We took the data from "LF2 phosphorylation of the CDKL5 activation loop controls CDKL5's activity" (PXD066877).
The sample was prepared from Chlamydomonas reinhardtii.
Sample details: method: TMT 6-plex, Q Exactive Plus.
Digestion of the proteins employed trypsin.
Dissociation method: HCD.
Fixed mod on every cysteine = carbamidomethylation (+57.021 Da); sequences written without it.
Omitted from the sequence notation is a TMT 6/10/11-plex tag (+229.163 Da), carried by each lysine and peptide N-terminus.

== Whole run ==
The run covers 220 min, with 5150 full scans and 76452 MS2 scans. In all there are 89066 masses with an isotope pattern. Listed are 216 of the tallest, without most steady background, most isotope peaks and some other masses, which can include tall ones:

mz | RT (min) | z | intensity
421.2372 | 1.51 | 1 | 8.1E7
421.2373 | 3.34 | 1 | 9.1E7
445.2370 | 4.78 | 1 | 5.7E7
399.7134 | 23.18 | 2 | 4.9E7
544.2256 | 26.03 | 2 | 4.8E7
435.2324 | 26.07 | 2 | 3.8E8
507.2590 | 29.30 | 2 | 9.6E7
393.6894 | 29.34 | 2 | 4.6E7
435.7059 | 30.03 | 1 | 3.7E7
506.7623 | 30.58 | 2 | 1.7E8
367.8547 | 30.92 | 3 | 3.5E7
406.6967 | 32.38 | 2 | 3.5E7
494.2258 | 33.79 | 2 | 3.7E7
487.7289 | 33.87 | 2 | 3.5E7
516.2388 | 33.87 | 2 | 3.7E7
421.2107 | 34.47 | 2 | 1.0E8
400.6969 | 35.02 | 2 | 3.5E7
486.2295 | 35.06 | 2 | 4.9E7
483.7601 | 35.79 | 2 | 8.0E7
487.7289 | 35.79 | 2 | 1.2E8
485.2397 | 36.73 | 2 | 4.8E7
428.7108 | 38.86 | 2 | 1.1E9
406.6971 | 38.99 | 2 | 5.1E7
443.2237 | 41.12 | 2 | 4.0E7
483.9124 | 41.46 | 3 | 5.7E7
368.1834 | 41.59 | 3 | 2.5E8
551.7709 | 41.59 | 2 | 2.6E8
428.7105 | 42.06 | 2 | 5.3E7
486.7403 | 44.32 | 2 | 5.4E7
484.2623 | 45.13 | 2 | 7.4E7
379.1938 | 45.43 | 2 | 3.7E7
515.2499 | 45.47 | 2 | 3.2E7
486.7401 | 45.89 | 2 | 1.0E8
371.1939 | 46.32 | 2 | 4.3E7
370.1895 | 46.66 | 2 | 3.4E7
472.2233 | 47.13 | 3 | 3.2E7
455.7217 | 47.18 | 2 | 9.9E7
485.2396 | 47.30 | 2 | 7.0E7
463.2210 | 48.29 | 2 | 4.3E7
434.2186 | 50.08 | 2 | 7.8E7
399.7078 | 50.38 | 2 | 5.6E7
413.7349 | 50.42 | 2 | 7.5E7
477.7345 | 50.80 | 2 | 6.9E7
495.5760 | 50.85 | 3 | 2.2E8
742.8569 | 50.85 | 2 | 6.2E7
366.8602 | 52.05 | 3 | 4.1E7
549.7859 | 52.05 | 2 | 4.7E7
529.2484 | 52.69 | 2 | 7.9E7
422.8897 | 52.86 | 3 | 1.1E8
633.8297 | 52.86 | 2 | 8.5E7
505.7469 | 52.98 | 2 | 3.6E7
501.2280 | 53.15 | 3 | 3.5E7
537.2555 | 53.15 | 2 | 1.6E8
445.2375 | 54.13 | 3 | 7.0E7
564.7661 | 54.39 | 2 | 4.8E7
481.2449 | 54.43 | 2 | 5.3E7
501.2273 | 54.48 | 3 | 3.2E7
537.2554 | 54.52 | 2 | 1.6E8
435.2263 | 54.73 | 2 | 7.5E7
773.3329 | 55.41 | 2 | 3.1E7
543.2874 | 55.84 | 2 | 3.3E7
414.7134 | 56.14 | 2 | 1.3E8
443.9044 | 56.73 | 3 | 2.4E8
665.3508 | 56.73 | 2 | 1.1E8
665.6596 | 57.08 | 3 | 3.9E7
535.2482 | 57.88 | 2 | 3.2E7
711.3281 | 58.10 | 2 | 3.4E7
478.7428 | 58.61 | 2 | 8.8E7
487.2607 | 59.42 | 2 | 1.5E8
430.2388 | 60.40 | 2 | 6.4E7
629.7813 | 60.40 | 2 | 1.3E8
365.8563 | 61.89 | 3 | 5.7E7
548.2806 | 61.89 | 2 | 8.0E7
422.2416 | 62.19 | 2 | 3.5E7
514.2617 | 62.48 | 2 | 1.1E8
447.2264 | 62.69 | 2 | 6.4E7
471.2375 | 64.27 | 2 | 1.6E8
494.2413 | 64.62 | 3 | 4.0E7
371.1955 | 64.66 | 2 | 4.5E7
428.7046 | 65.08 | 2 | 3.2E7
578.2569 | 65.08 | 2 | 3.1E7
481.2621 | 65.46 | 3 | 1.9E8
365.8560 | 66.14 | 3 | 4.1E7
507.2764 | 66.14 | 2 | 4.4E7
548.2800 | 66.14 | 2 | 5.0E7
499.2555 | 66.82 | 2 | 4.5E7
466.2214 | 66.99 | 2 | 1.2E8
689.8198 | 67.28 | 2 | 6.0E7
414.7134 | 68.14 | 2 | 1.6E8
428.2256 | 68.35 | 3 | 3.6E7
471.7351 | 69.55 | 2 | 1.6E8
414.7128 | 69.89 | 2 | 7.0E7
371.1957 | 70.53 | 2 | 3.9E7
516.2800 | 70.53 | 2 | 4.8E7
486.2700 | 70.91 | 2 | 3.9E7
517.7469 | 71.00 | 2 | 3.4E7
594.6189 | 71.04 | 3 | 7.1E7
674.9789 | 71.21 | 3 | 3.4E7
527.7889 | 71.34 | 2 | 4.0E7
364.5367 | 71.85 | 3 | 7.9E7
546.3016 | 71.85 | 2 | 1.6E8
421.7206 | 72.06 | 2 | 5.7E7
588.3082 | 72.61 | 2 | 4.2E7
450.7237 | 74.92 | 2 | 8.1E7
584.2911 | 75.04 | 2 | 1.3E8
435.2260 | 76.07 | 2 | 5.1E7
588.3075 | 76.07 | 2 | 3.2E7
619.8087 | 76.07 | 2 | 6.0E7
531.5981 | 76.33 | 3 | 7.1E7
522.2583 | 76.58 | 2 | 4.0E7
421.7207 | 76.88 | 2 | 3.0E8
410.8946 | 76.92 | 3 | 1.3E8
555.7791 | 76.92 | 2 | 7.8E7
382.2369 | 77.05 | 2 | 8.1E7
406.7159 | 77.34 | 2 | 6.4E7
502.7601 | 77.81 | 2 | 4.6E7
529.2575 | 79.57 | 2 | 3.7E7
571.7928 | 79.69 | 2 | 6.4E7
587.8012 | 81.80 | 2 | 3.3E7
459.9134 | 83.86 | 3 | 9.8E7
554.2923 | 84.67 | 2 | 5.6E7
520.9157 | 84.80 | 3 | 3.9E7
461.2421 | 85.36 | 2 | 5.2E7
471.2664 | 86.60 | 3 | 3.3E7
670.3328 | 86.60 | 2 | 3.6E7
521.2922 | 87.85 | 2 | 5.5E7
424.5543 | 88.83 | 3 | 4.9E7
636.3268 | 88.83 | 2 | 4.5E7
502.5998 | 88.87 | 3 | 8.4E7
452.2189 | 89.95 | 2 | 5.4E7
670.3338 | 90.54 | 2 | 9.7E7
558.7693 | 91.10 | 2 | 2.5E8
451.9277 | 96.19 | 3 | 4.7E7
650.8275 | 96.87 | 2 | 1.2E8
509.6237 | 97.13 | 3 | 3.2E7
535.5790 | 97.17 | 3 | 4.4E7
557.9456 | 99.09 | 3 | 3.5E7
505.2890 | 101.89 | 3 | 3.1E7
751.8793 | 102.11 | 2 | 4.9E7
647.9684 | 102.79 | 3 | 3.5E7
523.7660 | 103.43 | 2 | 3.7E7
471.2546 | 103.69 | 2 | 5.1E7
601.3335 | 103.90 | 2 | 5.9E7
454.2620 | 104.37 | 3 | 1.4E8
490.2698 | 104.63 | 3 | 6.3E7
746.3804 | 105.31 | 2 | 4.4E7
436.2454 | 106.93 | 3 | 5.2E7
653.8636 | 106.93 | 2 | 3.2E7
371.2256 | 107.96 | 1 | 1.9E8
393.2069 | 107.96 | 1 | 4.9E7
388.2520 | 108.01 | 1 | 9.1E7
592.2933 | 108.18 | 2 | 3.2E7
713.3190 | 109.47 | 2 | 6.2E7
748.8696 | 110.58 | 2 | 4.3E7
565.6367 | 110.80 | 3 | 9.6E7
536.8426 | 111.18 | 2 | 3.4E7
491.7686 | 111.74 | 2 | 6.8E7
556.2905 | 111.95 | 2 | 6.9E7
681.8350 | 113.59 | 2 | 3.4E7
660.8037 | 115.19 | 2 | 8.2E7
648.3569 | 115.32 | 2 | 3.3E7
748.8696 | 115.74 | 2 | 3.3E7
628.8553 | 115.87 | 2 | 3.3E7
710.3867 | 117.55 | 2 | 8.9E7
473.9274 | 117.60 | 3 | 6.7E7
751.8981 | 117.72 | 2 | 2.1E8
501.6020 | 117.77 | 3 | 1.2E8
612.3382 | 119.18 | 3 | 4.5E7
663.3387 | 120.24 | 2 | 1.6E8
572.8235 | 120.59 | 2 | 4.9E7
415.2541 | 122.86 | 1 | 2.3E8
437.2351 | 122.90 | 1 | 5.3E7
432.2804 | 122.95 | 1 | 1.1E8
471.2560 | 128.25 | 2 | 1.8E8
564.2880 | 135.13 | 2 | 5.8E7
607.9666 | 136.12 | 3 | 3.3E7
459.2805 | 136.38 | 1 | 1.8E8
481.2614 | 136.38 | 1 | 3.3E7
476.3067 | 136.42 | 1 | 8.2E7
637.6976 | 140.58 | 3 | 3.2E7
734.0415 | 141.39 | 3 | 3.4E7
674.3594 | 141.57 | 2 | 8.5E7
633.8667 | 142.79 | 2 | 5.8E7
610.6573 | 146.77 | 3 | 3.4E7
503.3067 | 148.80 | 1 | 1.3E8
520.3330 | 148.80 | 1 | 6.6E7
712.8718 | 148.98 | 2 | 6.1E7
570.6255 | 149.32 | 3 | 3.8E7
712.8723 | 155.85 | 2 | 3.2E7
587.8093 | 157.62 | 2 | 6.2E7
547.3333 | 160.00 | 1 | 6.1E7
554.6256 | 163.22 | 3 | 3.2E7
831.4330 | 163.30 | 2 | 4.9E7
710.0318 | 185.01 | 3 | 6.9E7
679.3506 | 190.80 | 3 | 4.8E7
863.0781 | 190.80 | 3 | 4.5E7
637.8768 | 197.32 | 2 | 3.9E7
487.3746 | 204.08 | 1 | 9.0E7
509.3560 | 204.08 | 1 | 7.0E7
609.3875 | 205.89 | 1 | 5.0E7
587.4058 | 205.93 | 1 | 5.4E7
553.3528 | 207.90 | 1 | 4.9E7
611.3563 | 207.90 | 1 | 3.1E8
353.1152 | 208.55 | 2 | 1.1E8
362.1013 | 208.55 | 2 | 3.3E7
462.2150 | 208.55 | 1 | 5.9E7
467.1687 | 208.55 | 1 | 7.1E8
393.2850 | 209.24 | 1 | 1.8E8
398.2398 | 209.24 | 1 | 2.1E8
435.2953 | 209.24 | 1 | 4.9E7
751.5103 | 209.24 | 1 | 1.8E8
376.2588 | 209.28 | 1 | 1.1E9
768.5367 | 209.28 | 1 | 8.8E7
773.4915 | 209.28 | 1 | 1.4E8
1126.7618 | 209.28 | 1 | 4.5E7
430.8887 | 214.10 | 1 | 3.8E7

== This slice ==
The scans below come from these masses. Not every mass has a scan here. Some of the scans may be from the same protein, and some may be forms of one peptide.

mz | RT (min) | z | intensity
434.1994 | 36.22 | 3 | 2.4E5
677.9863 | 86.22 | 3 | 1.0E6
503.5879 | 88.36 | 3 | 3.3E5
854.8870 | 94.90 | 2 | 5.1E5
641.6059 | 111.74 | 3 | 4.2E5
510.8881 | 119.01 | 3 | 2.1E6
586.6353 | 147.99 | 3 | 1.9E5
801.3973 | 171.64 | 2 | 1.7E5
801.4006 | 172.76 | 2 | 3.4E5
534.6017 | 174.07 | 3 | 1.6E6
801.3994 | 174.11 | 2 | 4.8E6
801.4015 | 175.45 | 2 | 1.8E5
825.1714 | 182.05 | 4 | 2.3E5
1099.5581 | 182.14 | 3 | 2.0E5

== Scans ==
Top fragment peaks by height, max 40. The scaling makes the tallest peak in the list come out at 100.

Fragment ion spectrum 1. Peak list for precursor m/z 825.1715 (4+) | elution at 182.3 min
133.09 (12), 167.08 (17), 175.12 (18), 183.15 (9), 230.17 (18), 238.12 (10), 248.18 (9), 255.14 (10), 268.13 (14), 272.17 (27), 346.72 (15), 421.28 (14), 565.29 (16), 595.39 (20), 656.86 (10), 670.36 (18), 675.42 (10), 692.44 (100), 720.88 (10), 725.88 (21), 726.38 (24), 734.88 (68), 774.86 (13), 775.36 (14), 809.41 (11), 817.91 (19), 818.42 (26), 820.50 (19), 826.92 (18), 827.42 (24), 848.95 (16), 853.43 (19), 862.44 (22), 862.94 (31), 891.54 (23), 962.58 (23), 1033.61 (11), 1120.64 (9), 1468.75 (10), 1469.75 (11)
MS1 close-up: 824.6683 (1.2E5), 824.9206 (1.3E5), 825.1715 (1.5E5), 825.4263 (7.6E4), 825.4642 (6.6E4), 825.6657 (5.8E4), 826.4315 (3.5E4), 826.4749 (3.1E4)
Likeliest peptide: QGSRPGSTEPLEPSAPSTS[Phospho]SAAAQPPLLPR via the M+2 peak
Estimated probability: 0.30
Alternatives: QGSRPGSTEPLEPSAPS[Phospho]TSSAAAQPPLLPR via the M+2 peak [0.25]; QGSRPGSTEPLEPSAPST[Phospho]SSAAAQPPLLPR via the M+2 peak [0.15]; QGSRPGSTEPLEPS[Phospho]APSTSSAAAQPPLLPR via the M+2 peak [0.15]
Interpreted peaks for the leading candidate: 175.12 (y1), 230.17 (cleaved tag), 255.14 (y2-NH3), 272.17 (y2), 346.72 (y6^2+), 421.28 (int. PPLL), 565.29 (b9^2+), 595.39 (y5), 670.36 (b11^2+), 675.42 (y6-NH3), 692.44 (y6), 725.88 (b12-H2O^2+), 726.38 (b12-H2O^2+ isotope), 734.88 (b12^2+), 817.91 (b14-H2O^2+), 818.42 (b14-H2O^2+ isotope), 820.50 (y7), 826.92 (b14^2+), 827.42 (b14^2+ isotope), 853.43 (b15-H2O^2+), 862.44 (b15^2+), 862.94 (b15^2+ isotope), 891.54 (y8), 962.58 (y9), 1033.61 (y10), 1120.64 (y11), 1468.75 (b12), 1469.75 (b12 isotope)

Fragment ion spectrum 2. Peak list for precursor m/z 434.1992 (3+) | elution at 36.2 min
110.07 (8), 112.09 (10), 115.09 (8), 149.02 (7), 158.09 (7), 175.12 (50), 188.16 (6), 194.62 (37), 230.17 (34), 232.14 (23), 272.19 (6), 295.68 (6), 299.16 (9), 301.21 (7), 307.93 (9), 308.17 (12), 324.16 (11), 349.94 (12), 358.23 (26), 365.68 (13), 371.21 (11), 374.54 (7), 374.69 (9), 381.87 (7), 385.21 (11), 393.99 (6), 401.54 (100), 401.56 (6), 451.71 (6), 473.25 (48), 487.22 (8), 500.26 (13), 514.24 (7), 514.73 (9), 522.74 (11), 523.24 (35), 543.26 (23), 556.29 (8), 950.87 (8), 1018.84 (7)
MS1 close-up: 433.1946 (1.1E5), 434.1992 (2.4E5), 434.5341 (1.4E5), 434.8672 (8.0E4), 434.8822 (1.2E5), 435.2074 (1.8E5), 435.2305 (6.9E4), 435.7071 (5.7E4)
Likeliest peptide: AGDT[Phospho]SGDRGR
Estimated probability: 0.75
Alternatives: AGDTS[Phospho]GDRGR [0.15]
Interpreted peaks for the leading candidate: 112.09 (imm R-NH3), 158.09 (y1-NH3), 175.12 (y1), 194.62 (y3^2+), 230.17 (cleaved tag), 232.14 (y2), 301.21 (b1), 324.16 (y6^2+), 358.23 (b2), 365.68 (y7-H3PO4^2+), 371.21 (y3-NH3), 401.54 (prec-H3PO4^3+), 451.71 (y9-H3PO4^2+), 473.25 (b3), 543.26 (y5-NH3), 556.29 (b4-H3PO4)

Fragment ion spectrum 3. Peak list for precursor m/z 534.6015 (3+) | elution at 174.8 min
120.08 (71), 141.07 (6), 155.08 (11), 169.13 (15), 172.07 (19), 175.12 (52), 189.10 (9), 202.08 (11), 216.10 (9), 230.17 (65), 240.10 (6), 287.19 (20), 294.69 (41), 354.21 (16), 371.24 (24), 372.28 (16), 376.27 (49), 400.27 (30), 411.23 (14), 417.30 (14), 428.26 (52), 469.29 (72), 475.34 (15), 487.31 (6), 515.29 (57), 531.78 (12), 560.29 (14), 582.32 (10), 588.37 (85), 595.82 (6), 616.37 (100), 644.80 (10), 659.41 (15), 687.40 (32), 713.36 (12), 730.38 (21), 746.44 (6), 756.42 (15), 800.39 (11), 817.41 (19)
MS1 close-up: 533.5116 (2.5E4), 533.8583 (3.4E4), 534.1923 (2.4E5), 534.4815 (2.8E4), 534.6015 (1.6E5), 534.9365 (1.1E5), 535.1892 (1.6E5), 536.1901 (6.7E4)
Likeliest peptide: GLS[Phospho]FASNTSGPVR
Estimated probability: 0.99
Interpreted peaks: 120.08 (imm F), 155.08 (int. GP), 175.12 (y1), 202.08 (int. SN), 216.10 (int. NT), 230.17 (cleaved tag), 287.19 (b1), 354.21 (y3-NH3), 371.24 (y3), 372.28 (a2), 400.27 (b2), 411.23 (y4-NH3), 428.26 (y4), 469.29 (b3-H3PO4), 515.29 (y5), 616.37 (b4-H3PO4), 687.40 (b5-H3PO4), 713.36 (y7-NH3), 730.38 (y7), 800.39 (y8-NH3), 817.41 (y8)

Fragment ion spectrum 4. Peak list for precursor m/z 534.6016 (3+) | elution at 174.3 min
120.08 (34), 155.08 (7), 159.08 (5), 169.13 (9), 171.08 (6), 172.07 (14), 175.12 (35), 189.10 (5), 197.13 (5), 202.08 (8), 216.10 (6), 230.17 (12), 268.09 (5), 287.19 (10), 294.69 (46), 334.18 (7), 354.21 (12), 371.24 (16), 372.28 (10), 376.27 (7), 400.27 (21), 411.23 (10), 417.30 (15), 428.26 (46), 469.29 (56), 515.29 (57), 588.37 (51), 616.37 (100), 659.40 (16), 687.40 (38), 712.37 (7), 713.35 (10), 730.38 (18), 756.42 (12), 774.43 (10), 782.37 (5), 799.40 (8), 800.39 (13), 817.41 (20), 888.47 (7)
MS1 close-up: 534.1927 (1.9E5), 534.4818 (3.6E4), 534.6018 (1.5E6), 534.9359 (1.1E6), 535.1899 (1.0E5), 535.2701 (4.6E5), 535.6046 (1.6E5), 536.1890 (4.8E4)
The same precursor as scan 3. The peaks in common include scan 3's b1, b2, y1, y3, y4, y5, y7 and y8.
Likeliest peptide: GLS[Phospho]FASNTSGPVR
Estimated probability: 0.99
Interpreted peaks: 120.08 (imm F), 155.08 (int. GP), 159.08 (int. AS), 169.13 (int. PV-CO), 175.12 (y1), 197.13 (int. PV), 202.08 (int. SN), 216.10 (int. NT), 230.17 (cleaved tag), 287.19 (b1), 354.21 (y3-NH3), 371.24 (y3), 372.28 (a2), 400.27 (b2), 411.23 (y4-NH3), 428.26 (y4), 469.29 (b3-H3PO4), 515.29 (y5), 616.37 (b4-H3PO4), 687.40 (b5-H3PO4), 712.37 (y7-H2O), 713.35 (y7-NH3), 730.38 (y7), 774.43 (b6-H3PO4), 799.40 (y8-H2O), 800.39 (y8-NH3), 817.41 (y8), 888.47 (b7-H3PO4)

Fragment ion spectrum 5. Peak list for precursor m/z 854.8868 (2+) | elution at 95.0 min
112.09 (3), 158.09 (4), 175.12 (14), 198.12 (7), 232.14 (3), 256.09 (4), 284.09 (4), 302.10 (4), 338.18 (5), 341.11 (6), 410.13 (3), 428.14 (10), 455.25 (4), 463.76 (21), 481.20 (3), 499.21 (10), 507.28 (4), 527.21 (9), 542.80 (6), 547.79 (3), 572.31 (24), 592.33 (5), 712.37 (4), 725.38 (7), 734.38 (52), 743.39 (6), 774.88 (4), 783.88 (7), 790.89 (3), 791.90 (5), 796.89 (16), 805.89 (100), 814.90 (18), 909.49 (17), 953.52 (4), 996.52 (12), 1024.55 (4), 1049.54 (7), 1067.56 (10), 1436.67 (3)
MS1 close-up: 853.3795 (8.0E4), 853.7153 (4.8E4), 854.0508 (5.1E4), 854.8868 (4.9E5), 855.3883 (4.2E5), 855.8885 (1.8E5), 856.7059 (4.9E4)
Likeliest peptide: unknown

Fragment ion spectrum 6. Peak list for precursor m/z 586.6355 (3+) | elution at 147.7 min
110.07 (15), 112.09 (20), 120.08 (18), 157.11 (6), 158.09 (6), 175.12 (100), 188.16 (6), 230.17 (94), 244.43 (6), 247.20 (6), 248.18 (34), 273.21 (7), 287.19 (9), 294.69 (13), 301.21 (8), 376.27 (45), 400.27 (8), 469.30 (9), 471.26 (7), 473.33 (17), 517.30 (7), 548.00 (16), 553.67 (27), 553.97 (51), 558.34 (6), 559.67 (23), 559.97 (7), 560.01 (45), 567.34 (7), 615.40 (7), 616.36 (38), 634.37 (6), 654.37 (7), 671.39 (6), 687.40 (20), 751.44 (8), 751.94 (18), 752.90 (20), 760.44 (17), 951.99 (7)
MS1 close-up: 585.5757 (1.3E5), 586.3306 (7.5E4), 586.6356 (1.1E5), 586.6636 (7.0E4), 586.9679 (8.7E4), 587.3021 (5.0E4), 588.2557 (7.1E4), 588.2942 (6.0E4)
Against scan 4, the neutral mass is about 156.10 Da heavier. Shared peaks include scan 4's b1, b2 and y1. Shifted by that mass: that scan's y5 to 671.39 (y6 here).
Likeliest peptide: GLS[Phospho]FASNTSGPVRR
Estimated probability: 0.60
Alternatives: GLSFAS[Phospho]NTSGPVRR [0.20]; GLSFASNT[Phospho]SGPVRR [0.10]
Interpreted peaks for the leading candidate: 112.09 (imm R-NH3), 120.08 (imm F), 157.11 (y1-H2O), 158.09 (y1-NH3), 175.12 (y1), 230.17 (cleaved tag), 287.19 (b1), 400.27 (b2), 469.30 (b3-H3PO4), 553.97 (prec-H3PO4^3+), 567.34 (y5-NH3), 616.36 (b4-H3PO4), 654.37 (y6-NH3), 671.39 (y6), 687.40 (b5-H3PO4)

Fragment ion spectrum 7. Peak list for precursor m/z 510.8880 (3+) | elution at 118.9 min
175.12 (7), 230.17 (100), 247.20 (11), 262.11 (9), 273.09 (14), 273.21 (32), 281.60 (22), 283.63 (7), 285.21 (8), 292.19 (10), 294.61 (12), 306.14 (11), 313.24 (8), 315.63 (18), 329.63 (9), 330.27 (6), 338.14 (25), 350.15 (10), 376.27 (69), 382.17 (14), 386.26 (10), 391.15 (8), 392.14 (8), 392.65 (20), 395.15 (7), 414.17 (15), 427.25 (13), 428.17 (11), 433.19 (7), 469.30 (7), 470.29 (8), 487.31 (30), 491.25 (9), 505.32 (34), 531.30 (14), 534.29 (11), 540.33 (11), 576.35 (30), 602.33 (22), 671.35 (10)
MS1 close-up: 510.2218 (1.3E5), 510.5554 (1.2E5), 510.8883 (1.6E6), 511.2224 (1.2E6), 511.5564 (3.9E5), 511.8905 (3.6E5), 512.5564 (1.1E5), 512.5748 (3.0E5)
Likeliest peptide: unknown

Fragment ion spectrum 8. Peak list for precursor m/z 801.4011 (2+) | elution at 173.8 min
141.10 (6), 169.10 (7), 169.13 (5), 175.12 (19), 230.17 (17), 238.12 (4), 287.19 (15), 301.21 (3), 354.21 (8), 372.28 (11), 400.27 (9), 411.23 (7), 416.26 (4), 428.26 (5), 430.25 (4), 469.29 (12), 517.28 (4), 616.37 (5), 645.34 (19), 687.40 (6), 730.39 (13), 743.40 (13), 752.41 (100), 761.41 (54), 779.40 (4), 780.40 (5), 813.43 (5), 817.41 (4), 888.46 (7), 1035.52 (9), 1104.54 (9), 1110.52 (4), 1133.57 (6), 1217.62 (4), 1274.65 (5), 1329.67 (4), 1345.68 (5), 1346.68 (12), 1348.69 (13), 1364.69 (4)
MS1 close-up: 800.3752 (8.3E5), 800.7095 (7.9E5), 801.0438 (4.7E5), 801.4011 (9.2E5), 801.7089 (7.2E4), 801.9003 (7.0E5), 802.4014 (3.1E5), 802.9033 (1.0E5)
Same neutral mass as scan 4, in a different charge state. The peaks in common include scan 4's b1, b2, y1, y4 and y8.
Likeliest peptide: GLS[Phospho]FASNTSGPVR
Estimated probability: 0.99
Interpreted peaks: 175.12 (y1), 230.17 (cleaved tag), 287.19 (b1), 354.21 (y3-NH3), 372.28 (a2), 400.27 (b2), 411.23 (y4-NH3), 428.26 (y4), 469.29 (b3-H3PO4), 616.37 (b4-H3PO4), 687.40 (b5-H3PO4), 752.41 (prec-H3PO4^2+), 817.41 (y8), 1035.52 (y10), 1104.54 (y11-H3PO4), 1133.57 (b10-H3PO4), 1217.62 (y12-H3PO4)

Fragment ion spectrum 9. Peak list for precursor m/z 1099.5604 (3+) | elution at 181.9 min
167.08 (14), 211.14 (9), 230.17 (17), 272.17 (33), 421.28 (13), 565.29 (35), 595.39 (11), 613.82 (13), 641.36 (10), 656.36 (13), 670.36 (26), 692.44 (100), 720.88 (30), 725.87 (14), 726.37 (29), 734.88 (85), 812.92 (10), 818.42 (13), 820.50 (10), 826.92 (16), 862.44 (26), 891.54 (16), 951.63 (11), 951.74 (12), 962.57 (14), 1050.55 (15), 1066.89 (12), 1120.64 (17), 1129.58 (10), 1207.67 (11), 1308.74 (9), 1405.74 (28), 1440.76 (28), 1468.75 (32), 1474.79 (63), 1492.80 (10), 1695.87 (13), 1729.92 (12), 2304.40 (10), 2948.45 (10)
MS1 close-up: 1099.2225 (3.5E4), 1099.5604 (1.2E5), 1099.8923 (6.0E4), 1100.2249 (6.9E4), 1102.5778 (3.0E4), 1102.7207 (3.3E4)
Likeliest peptide: QGSRPGSTEPLEPSAPS[Phospho]TSSAAAQPPLLPR via the M+1 peak
Estimated probability: 0.90
Alternatives: QGSRPGSTEPLEPSAPST[Phospho]SSAAAQPPLLPR via the M+1 peak [0.05]
Interpreted peaks for the leading candidate: 211.14 (int. PL), 230.17 (cleaved tag), 272.17 (y2), 421.28 (int. PPLL), 565.29 (b9^2+), 595.39 (y5), 613.82 (b10^2+), 641.36 (b4-NH3), 670.36 (b11^2+), 692.44 (y6), 725.87 (b12-H2O^2+), 726.37 (b12-NH3^2+), 734.88 (b12^2+), 818.42 (b14-NH3^2+), 820.50 (y7), 826.92 (b14^2+), 862.44 (b15^2+), 891.54 (y8), 962.57 (y9), 1120.64 (y11), 1129.58 (b9), 1207.67 (y12), 1440.76 (a12), 1468.75 (b12), 1474.79 (y15-H3PO4), 1729.92 (y18-H3PO4)

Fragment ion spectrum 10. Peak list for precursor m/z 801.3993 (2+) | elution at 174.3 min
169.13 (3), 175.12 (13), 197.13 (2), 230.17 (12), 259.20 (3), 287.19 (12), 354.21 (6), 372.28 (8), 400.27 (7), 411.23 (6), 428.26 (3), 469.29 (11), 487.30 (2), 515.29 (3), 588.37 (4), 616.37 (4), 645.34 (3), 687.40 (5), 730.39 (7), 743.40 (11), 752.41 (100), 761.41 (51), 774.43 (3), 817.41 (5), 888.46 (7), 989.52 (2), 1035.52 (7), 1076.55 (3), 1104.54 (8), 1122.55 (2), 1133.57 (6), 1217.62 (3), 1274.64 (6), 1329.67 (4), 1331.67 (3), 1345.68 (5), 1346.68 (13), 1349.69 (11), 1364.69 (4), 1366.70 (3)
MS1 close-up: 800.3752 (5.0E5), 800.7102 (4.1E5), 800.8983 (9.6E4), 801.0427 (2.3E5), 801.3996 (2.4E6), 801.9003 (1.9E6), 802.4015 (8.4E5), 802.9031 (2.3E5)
Same neutral mass as scan 4, at another charge and at about the same time. The peaks in common include scan 4's b1, b2, y1, y4, y5 and y8.
Likeliest peptide: GLS[Phospho]FASNTSGPVR
Estimated probability: 0.99
Interpreted peaks: 169.13 (int. PV-CO), 175.12 (y1), 197.13 (int. PV), 230.17 (cleaved tag), 259.20 (a1), 287.19 (b1), 354.21 (y3-NH3), 372.28 (a2), 400.27 (b2), 411.23 (y4-NH3), 428.26 (y4), 469.29 (b3-H3PO4), 515.29 (y5), 616.37 (b4-H3PO4), 687.40 (b5-H3PO4), 752.41 (prec-H3PO4^2+), 774.43 (b6-H3PO4), 817.41 (y8), 989.52 (b8-H3PO4), 1035.52 (y10), 1076.55 (b9-H3PO4), 1104.54 (y11-H3PO4), 1133.57 (b10-H3PO4), 1217.62 (y12-H3PO4)

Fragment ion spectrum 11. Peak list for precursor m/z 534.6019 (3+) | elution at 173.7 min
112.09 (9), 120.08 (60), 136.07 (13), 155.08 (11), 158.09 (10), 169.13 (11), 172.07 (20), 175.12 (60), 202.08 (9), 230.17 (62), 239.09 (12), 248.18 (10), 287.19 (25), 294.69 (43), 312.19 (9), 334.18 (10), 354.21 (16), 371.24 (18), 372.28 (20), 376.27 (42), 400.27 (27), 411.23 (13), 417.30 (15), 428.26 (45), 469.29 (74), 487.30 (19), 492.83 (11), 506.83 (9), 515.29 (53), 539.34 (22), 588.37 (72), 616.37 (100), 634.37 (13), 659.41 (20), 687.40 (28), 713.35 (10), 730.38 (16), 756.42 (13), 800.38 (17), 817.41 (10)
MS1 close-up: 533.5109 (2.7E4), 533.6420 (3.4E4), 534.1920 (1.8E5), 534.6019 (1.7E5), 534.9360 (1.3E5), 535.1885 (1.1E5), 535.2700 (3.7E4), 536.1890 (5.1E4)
The same neutral mass as scan 10, at another charge. The peaks in common include that scan's b1, b2, y1, y4, y5 and y8.
Likeliest peptide: GLS[Phospho]FASNTSGPVR
Estimated probability: 0.95
Interpreted peaks: 112.09 (imm R-NH3), 120.08 (imm F), 155.08 (int. GP), 158.09 (y1-NH3), 175.12 (y1), 202.08 (int. SN), 230.17 (cleaved tag), 287.19 (b1), 354.21 (y3-NH3), 371.24 (y3), 372.28 (a2), 400.27 (b2), 411.23 (y4-NH3), 428.26 (y4), 469.29 (b3-H3PO4), 515.29 (y5), 616.37 (b4-H3PO4), 687.40 (b5-H3PO4), 713.35 (y7-NH3), 730.38 (y7), 800.38 (y8-NH3), 817.41 (y8)

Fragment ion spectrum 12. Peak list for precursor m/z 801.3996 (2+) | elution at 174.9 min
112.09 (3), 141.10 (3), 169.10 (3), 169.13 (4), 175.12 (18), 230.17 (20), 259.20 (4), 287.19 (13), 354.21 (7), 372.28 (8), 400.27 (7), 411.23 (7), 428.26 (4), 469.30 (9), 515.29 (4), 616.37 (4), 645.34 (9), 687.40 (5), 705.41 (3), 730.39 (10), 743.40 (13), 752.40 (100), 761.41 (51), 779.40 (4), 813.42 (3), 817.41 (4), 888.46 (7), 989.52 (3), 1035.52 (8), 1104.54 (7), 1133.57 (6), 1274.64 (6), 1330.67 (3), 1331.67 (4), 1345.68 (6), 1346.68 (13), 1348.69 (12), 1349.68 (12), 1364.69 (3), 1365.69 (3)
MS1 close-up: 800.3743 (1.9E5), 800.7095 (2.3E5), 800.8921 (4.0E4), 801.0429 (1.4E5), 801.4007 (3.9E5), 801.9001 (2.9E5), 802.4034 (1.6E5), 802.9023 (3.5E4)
The same precursor as scan 10. The peaks in common include scan 10's b1, b2, y1, y4, y5, y8 and y10.
Likeliest peptide: GLS[Phospho]FASNTSGPVR
Estimated probability: 0.99
Interpreted peaks: 112.09 (imm R-NH3), 175.12 (y1), 230.17 (cleaved tag), 259.20 (a1), 287.19 (b1), 354.21 (y3-NH3), 372.28 (a2), 400.27 (b2), 411.23 (y4-NH3), 428.26 (y4), 469.30 (b3-H3PO4), 515.29 (y5), 616.37 (b4-H3PO4), 687.40 (b5-H3PO4), 752.40 (prec-H3PO4^2+), 817.41 (y8), 989.52 (b8-H3PO4), 1035.52 (y10), 1104.54 (y11-H3PO4), 1133.57 (b10-H3PO4)

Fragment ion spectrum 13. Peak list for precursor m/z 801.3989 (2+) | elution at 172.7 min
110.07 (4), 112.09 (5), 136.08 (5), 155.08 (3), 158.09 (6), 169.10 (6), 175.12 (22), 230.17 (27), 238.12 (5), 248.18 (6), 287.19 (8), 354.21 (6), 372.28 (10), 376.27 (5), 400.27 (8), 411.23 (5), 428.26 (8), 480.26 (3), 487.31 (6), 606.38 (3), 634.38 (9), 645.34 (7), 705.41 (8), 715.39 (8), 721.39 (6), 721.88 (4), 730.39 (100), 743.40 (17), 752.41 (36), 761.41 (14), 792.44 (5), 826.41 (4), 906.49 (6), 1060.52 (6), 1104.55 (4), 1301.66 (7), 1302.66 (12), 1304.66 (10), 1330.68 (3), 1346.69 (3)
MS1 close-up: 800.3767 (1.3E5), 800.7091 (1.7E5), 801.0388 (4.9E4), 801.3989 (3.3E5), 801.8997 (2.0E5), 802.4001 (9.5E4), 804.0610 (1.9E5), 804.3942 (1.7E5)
The same neutral mass as scan 4, in a different charge state, but 2 min earlier. A modification may sit on another residue here, which would move the fragments between the two sites. Shared peaks include that scan's b1, b2, y1 and y4.
Likeliest peptide: GLSFASNTS[Phospho]GPVR
Estimated probability: 0.70
Alternatives: GLSFASNT[Phospho]SGPVR [0.30]
Interpreted peaks for the leading candidate: 112.09 (imm R-NH3), 158.09 (y1-NH3), 175.12 (y1), 230.17 (cleaved tag), 287.19 (b1), 354.21 (y3-NH3), 372.28 (a2), 400.27 (b2), 411.23 (y4-NH3), 428.26 (y4), 487.31 (b3), 606.38 (a4), 634.38 (b4), 705.41 (b5), 752.41 (prec-H3PO4^2+), 792.44 (b6), 906.49 (b7), 1104.55 (y11-H3PO4)

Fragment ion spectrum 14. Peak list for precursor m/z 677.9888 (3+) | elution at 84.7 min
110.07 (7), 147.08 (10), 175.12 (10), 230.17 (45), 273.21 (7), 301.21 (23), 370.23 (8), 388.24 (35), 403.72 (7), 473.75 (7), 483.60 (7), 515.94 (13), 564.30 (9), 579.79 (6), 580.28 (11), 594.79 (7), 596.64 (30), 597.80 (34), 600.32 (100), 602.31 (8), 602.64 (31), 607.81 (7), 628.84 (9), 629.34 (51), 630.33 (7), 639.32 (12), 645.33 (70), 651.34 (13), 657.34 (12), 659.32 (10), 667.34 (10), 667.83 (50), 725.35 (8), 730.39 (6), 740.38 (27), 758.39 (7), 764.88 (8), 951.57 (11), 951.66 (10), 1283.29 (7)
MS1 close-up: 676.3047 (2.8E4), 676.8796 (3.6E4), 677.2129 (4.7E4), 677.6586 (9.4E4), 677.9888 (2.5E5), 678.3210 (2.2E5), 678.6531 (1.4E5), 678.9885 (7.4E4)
Likeliest peptide: unknown

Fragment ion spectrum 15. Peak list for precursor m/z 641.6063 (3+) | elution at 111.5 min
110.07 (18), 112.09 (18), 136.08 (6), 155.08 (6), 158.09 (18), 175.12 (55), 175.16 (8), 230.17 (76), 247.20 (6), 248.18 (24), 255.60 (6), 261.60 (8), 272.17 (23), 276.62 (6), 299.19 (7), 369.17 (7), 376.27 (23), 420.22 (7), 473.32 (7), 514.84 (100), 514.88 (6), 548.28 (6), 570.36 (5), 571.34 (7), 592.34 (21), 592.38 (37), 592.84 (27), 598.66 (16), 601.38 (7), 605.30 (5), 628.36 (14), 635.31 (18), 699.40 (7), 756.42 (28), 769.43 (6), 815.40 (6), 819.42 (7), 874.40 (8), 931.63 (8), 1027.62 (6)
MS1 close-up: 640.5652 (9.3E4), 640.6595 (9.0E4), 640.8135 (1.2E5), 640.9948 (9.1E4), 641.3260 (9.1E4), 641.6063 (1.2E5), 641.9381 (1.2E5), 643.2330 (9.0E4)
Likeliest peptide: no peptide assigned

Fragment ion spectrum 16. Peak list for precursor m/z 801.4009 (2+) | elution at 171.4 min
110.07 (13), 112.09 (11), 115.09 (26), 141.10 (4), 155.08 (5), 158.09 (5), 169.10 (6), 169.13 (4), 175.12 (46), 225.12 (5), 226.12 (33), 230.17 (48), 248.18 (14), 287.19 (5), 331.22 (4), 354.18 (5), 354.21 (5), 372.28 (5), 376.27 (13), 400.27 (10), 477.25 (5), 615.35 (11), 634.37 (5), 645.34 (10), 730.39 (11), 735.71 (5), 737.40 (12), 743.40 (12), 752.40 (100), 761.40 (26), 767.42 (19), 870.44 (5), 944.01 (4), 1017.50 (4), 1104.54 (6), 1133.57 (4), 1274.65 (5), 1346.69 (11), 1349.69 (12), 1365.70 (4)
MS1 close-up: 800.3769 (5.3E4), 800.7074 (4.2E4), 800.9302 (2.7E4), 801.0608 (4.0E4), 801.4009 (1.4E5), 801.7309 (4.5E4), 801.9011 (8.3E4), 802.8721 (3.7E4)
The same precursor as scan 8, but 2 min earlier. A modification may sit on another residue here, which would move the fragments between the two sites. Shared peaks include scan 8's b1, b2 and y1.
Likeliest peptide: GLSFAS[Phospho]NTSGPVR
Estimated probability: 0.85
Alternatives: GLSFASNTS[Phospho]GPVR [0.05]
Interpreted peaks for the leading candidate: 112.09 (imm R-NH3), 158.09 (y1-NH3), 175.12 (y1), 230.17 (cleaved tag), 287.19 (b1), 354.21 (y3-NH3), 372.28 (a2), 400.27 (b2), 634.37 (b4), 730.39 (y7), 752.40 (prec-H3PO4^2+), 870.44 (y9-H3PO4), 1017.50 (y10-H3PO4), 1104.54 (y11-H3PO4), 1133.57 (b10-H3PO4)

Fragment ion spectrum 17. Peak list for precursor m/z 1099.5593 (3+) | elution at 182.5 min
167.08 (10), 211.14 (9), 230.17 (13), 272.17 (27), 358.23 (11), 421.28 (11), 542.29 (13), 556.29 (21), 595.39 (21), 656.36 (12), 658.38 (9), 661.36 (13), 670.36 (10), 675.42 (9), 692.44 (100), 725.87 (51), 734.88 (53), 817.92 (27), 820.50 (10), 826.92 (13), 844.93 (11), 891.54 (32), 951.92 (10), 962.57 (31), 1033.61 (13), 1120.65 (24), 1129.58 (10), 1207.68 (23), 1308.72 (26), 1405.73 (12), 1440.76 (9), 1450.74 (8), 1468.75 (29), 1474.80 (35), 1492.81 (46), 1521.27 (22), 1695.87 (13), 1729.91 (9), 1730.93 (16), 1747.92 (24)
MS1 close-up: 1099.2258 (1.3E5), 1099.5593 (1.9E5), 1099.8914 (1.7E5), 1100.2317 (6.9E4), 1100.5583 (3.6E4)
Likeliest peptide: QGSRPGSTEPLEPS[Phospho]APSTSSAAAQPPLLPR via the M+1 peak
Estimated probability: 0.65
Alternatives: QGSRPGSTEPLEPSAPS[Phospho]TSSAAAQPPLLPR via the M+1 peak [0.20]; QGSRPGS[Phospho]TEPLEPSAPSTSSAAAQPPLLPR via the M+1 peak [0.05]
Interpreted peaks for the leading candidate: 211.14 (int. PL), 230.17 (cleaved tag), 272.17 (y2), 358.23 (b1), 421.28 (int. PPLL), 556.29 (b9-H2O^2+), 595.39 (y5), 658.38 (b4), 661.36 (b11-H2O^2+), 670.36 (b11^2+), 675.42 (y6-NH3), 692.44 (y6), 725.87 (b12-H2O^2+), 734.88 (b12^2+), 817.92 (b14-H3PO4^2+), 820.50 (y7), 891.54 (y8), 962.57 (y9), 1033.61 (y10), 1120.65 (y11), 1129.58 (b9), 1207.68 (y12), 1308.72 (y13), 1440.76 (a12), 1450.74 (b12-H2O), 1468.75 (b12), 1474.80 (y15-H2O), 1492.81 (y15), 1729.91 (y18-H3PO4), 1730.93 (y18-H3PO4 isotope)

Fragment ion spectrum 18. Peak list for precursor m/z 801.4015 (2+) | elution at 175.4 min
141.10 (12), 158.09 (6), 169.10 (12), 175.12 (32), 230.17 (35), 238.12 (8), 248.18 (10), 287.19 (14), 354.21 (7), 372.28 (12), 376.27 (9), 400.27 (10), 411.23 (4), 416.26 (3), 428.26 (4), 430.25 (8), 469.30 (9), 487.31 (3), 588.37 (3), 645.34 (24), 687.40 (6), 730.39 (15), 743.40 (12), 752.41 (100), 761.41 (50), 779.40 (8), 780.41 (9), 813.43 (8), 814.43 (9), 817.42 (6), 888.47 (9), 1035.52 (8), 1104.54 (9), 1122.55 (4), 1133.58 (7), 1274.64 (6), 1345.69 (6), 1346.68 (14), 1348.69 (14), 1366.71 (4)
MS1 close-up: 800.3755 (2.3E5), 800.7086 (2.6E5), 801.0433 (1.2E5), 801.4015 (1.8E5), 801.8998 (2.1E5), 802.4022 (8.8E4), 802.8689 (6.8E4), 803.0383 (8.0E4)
The same precursor as scan 8, but 2 min later. Recurring here: scan 8's b1, b2, y1, y4, y8 and y10.
Likeliest peptide: GLS[Phospho]FASNTSGPVR
Estimated probability: 0.99
Interpreted peaks: 158.09 (y1-NH3), 175.12 (y1), 230.17 (cleaved tag), 287.19 (b1), 354.21 (y3-NH3), 372.28 (a2), 400.27 (b2), 411.23 (y4-NH3), 428.26 (y4), 469.30 (b3-H3PO4), 687.40 (b5-H3PO4), 752.41 (prec-H3PO4^2+), 817.42 (y8), 1035.52 (y10), 1104.54 (y11-H3PO4), 1133.58 (b10-H3PO4)

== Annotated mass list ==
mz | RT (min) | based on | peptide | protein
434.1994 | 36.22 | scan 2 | AGDT[Phospho]SGDRGR (site uncertain) | Uncharacterized protein (A0A2K3DRI4)
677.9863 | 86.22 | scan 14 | no label | -
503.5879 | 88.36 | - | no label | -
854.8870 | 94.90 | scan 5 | no label | -
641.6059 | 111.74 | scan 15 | no label | -
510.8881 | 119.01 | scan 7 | no label | -
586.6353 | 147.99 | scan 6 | GLS[Phospho]FASNTSGPVRR (site uncertain) | Uncharacterized protein (A0A2K3DRI4)
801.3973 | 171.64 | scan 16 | GLSFAS[Phospho]NTSGPVR (site uncertain) | Uncharacterized protein (A0A2K3DRI4)
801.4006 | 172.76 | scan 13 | GLSFASNTS[Phospho]GPVR (site uncertain) | Uncharacterized protein (A0A2K3DRI4)
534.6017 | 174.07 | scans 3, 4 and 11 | GLS[Phospho]FASNTSGPVR | Uncharacterized protein (A0A2K3DRI4)
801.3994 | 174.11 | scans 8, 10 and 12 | GLS[Phospho]FASNTSGPVR | Uncharacterized protein (A0A2K3DRI4)
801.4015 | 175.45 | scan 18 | GLS[Phospho]FASNTSGPVR | Uncharacterized protein (A0A2K3DRI4)
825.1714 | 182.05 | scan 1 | QGSRPGSTEPLEPSAPSTS[Phospho]SAAAQPPLLPR via the M+2 peak (site uncertain) | Uncharacterized protein (A0A2K3DRI4)
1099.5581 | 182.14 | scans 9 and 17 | QGSRPGSTEPLEPSAPS[Phospho]TSSAAAQPPLLPR via the M+1 peak (site uncertain) | Uncharacterized protein (A0A2K3DRI4)

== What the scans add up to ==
- Scans 1, 2, 3, 4, 6, 8, 9, 10, 11, 12, 13, 16, 17 and 18: 4 peptides of Uncharacterized protein (CHLRE_06g308650v5, A0A2K3DRI4). These scans cover residues 415-458 and 618-627 of its 940 residues.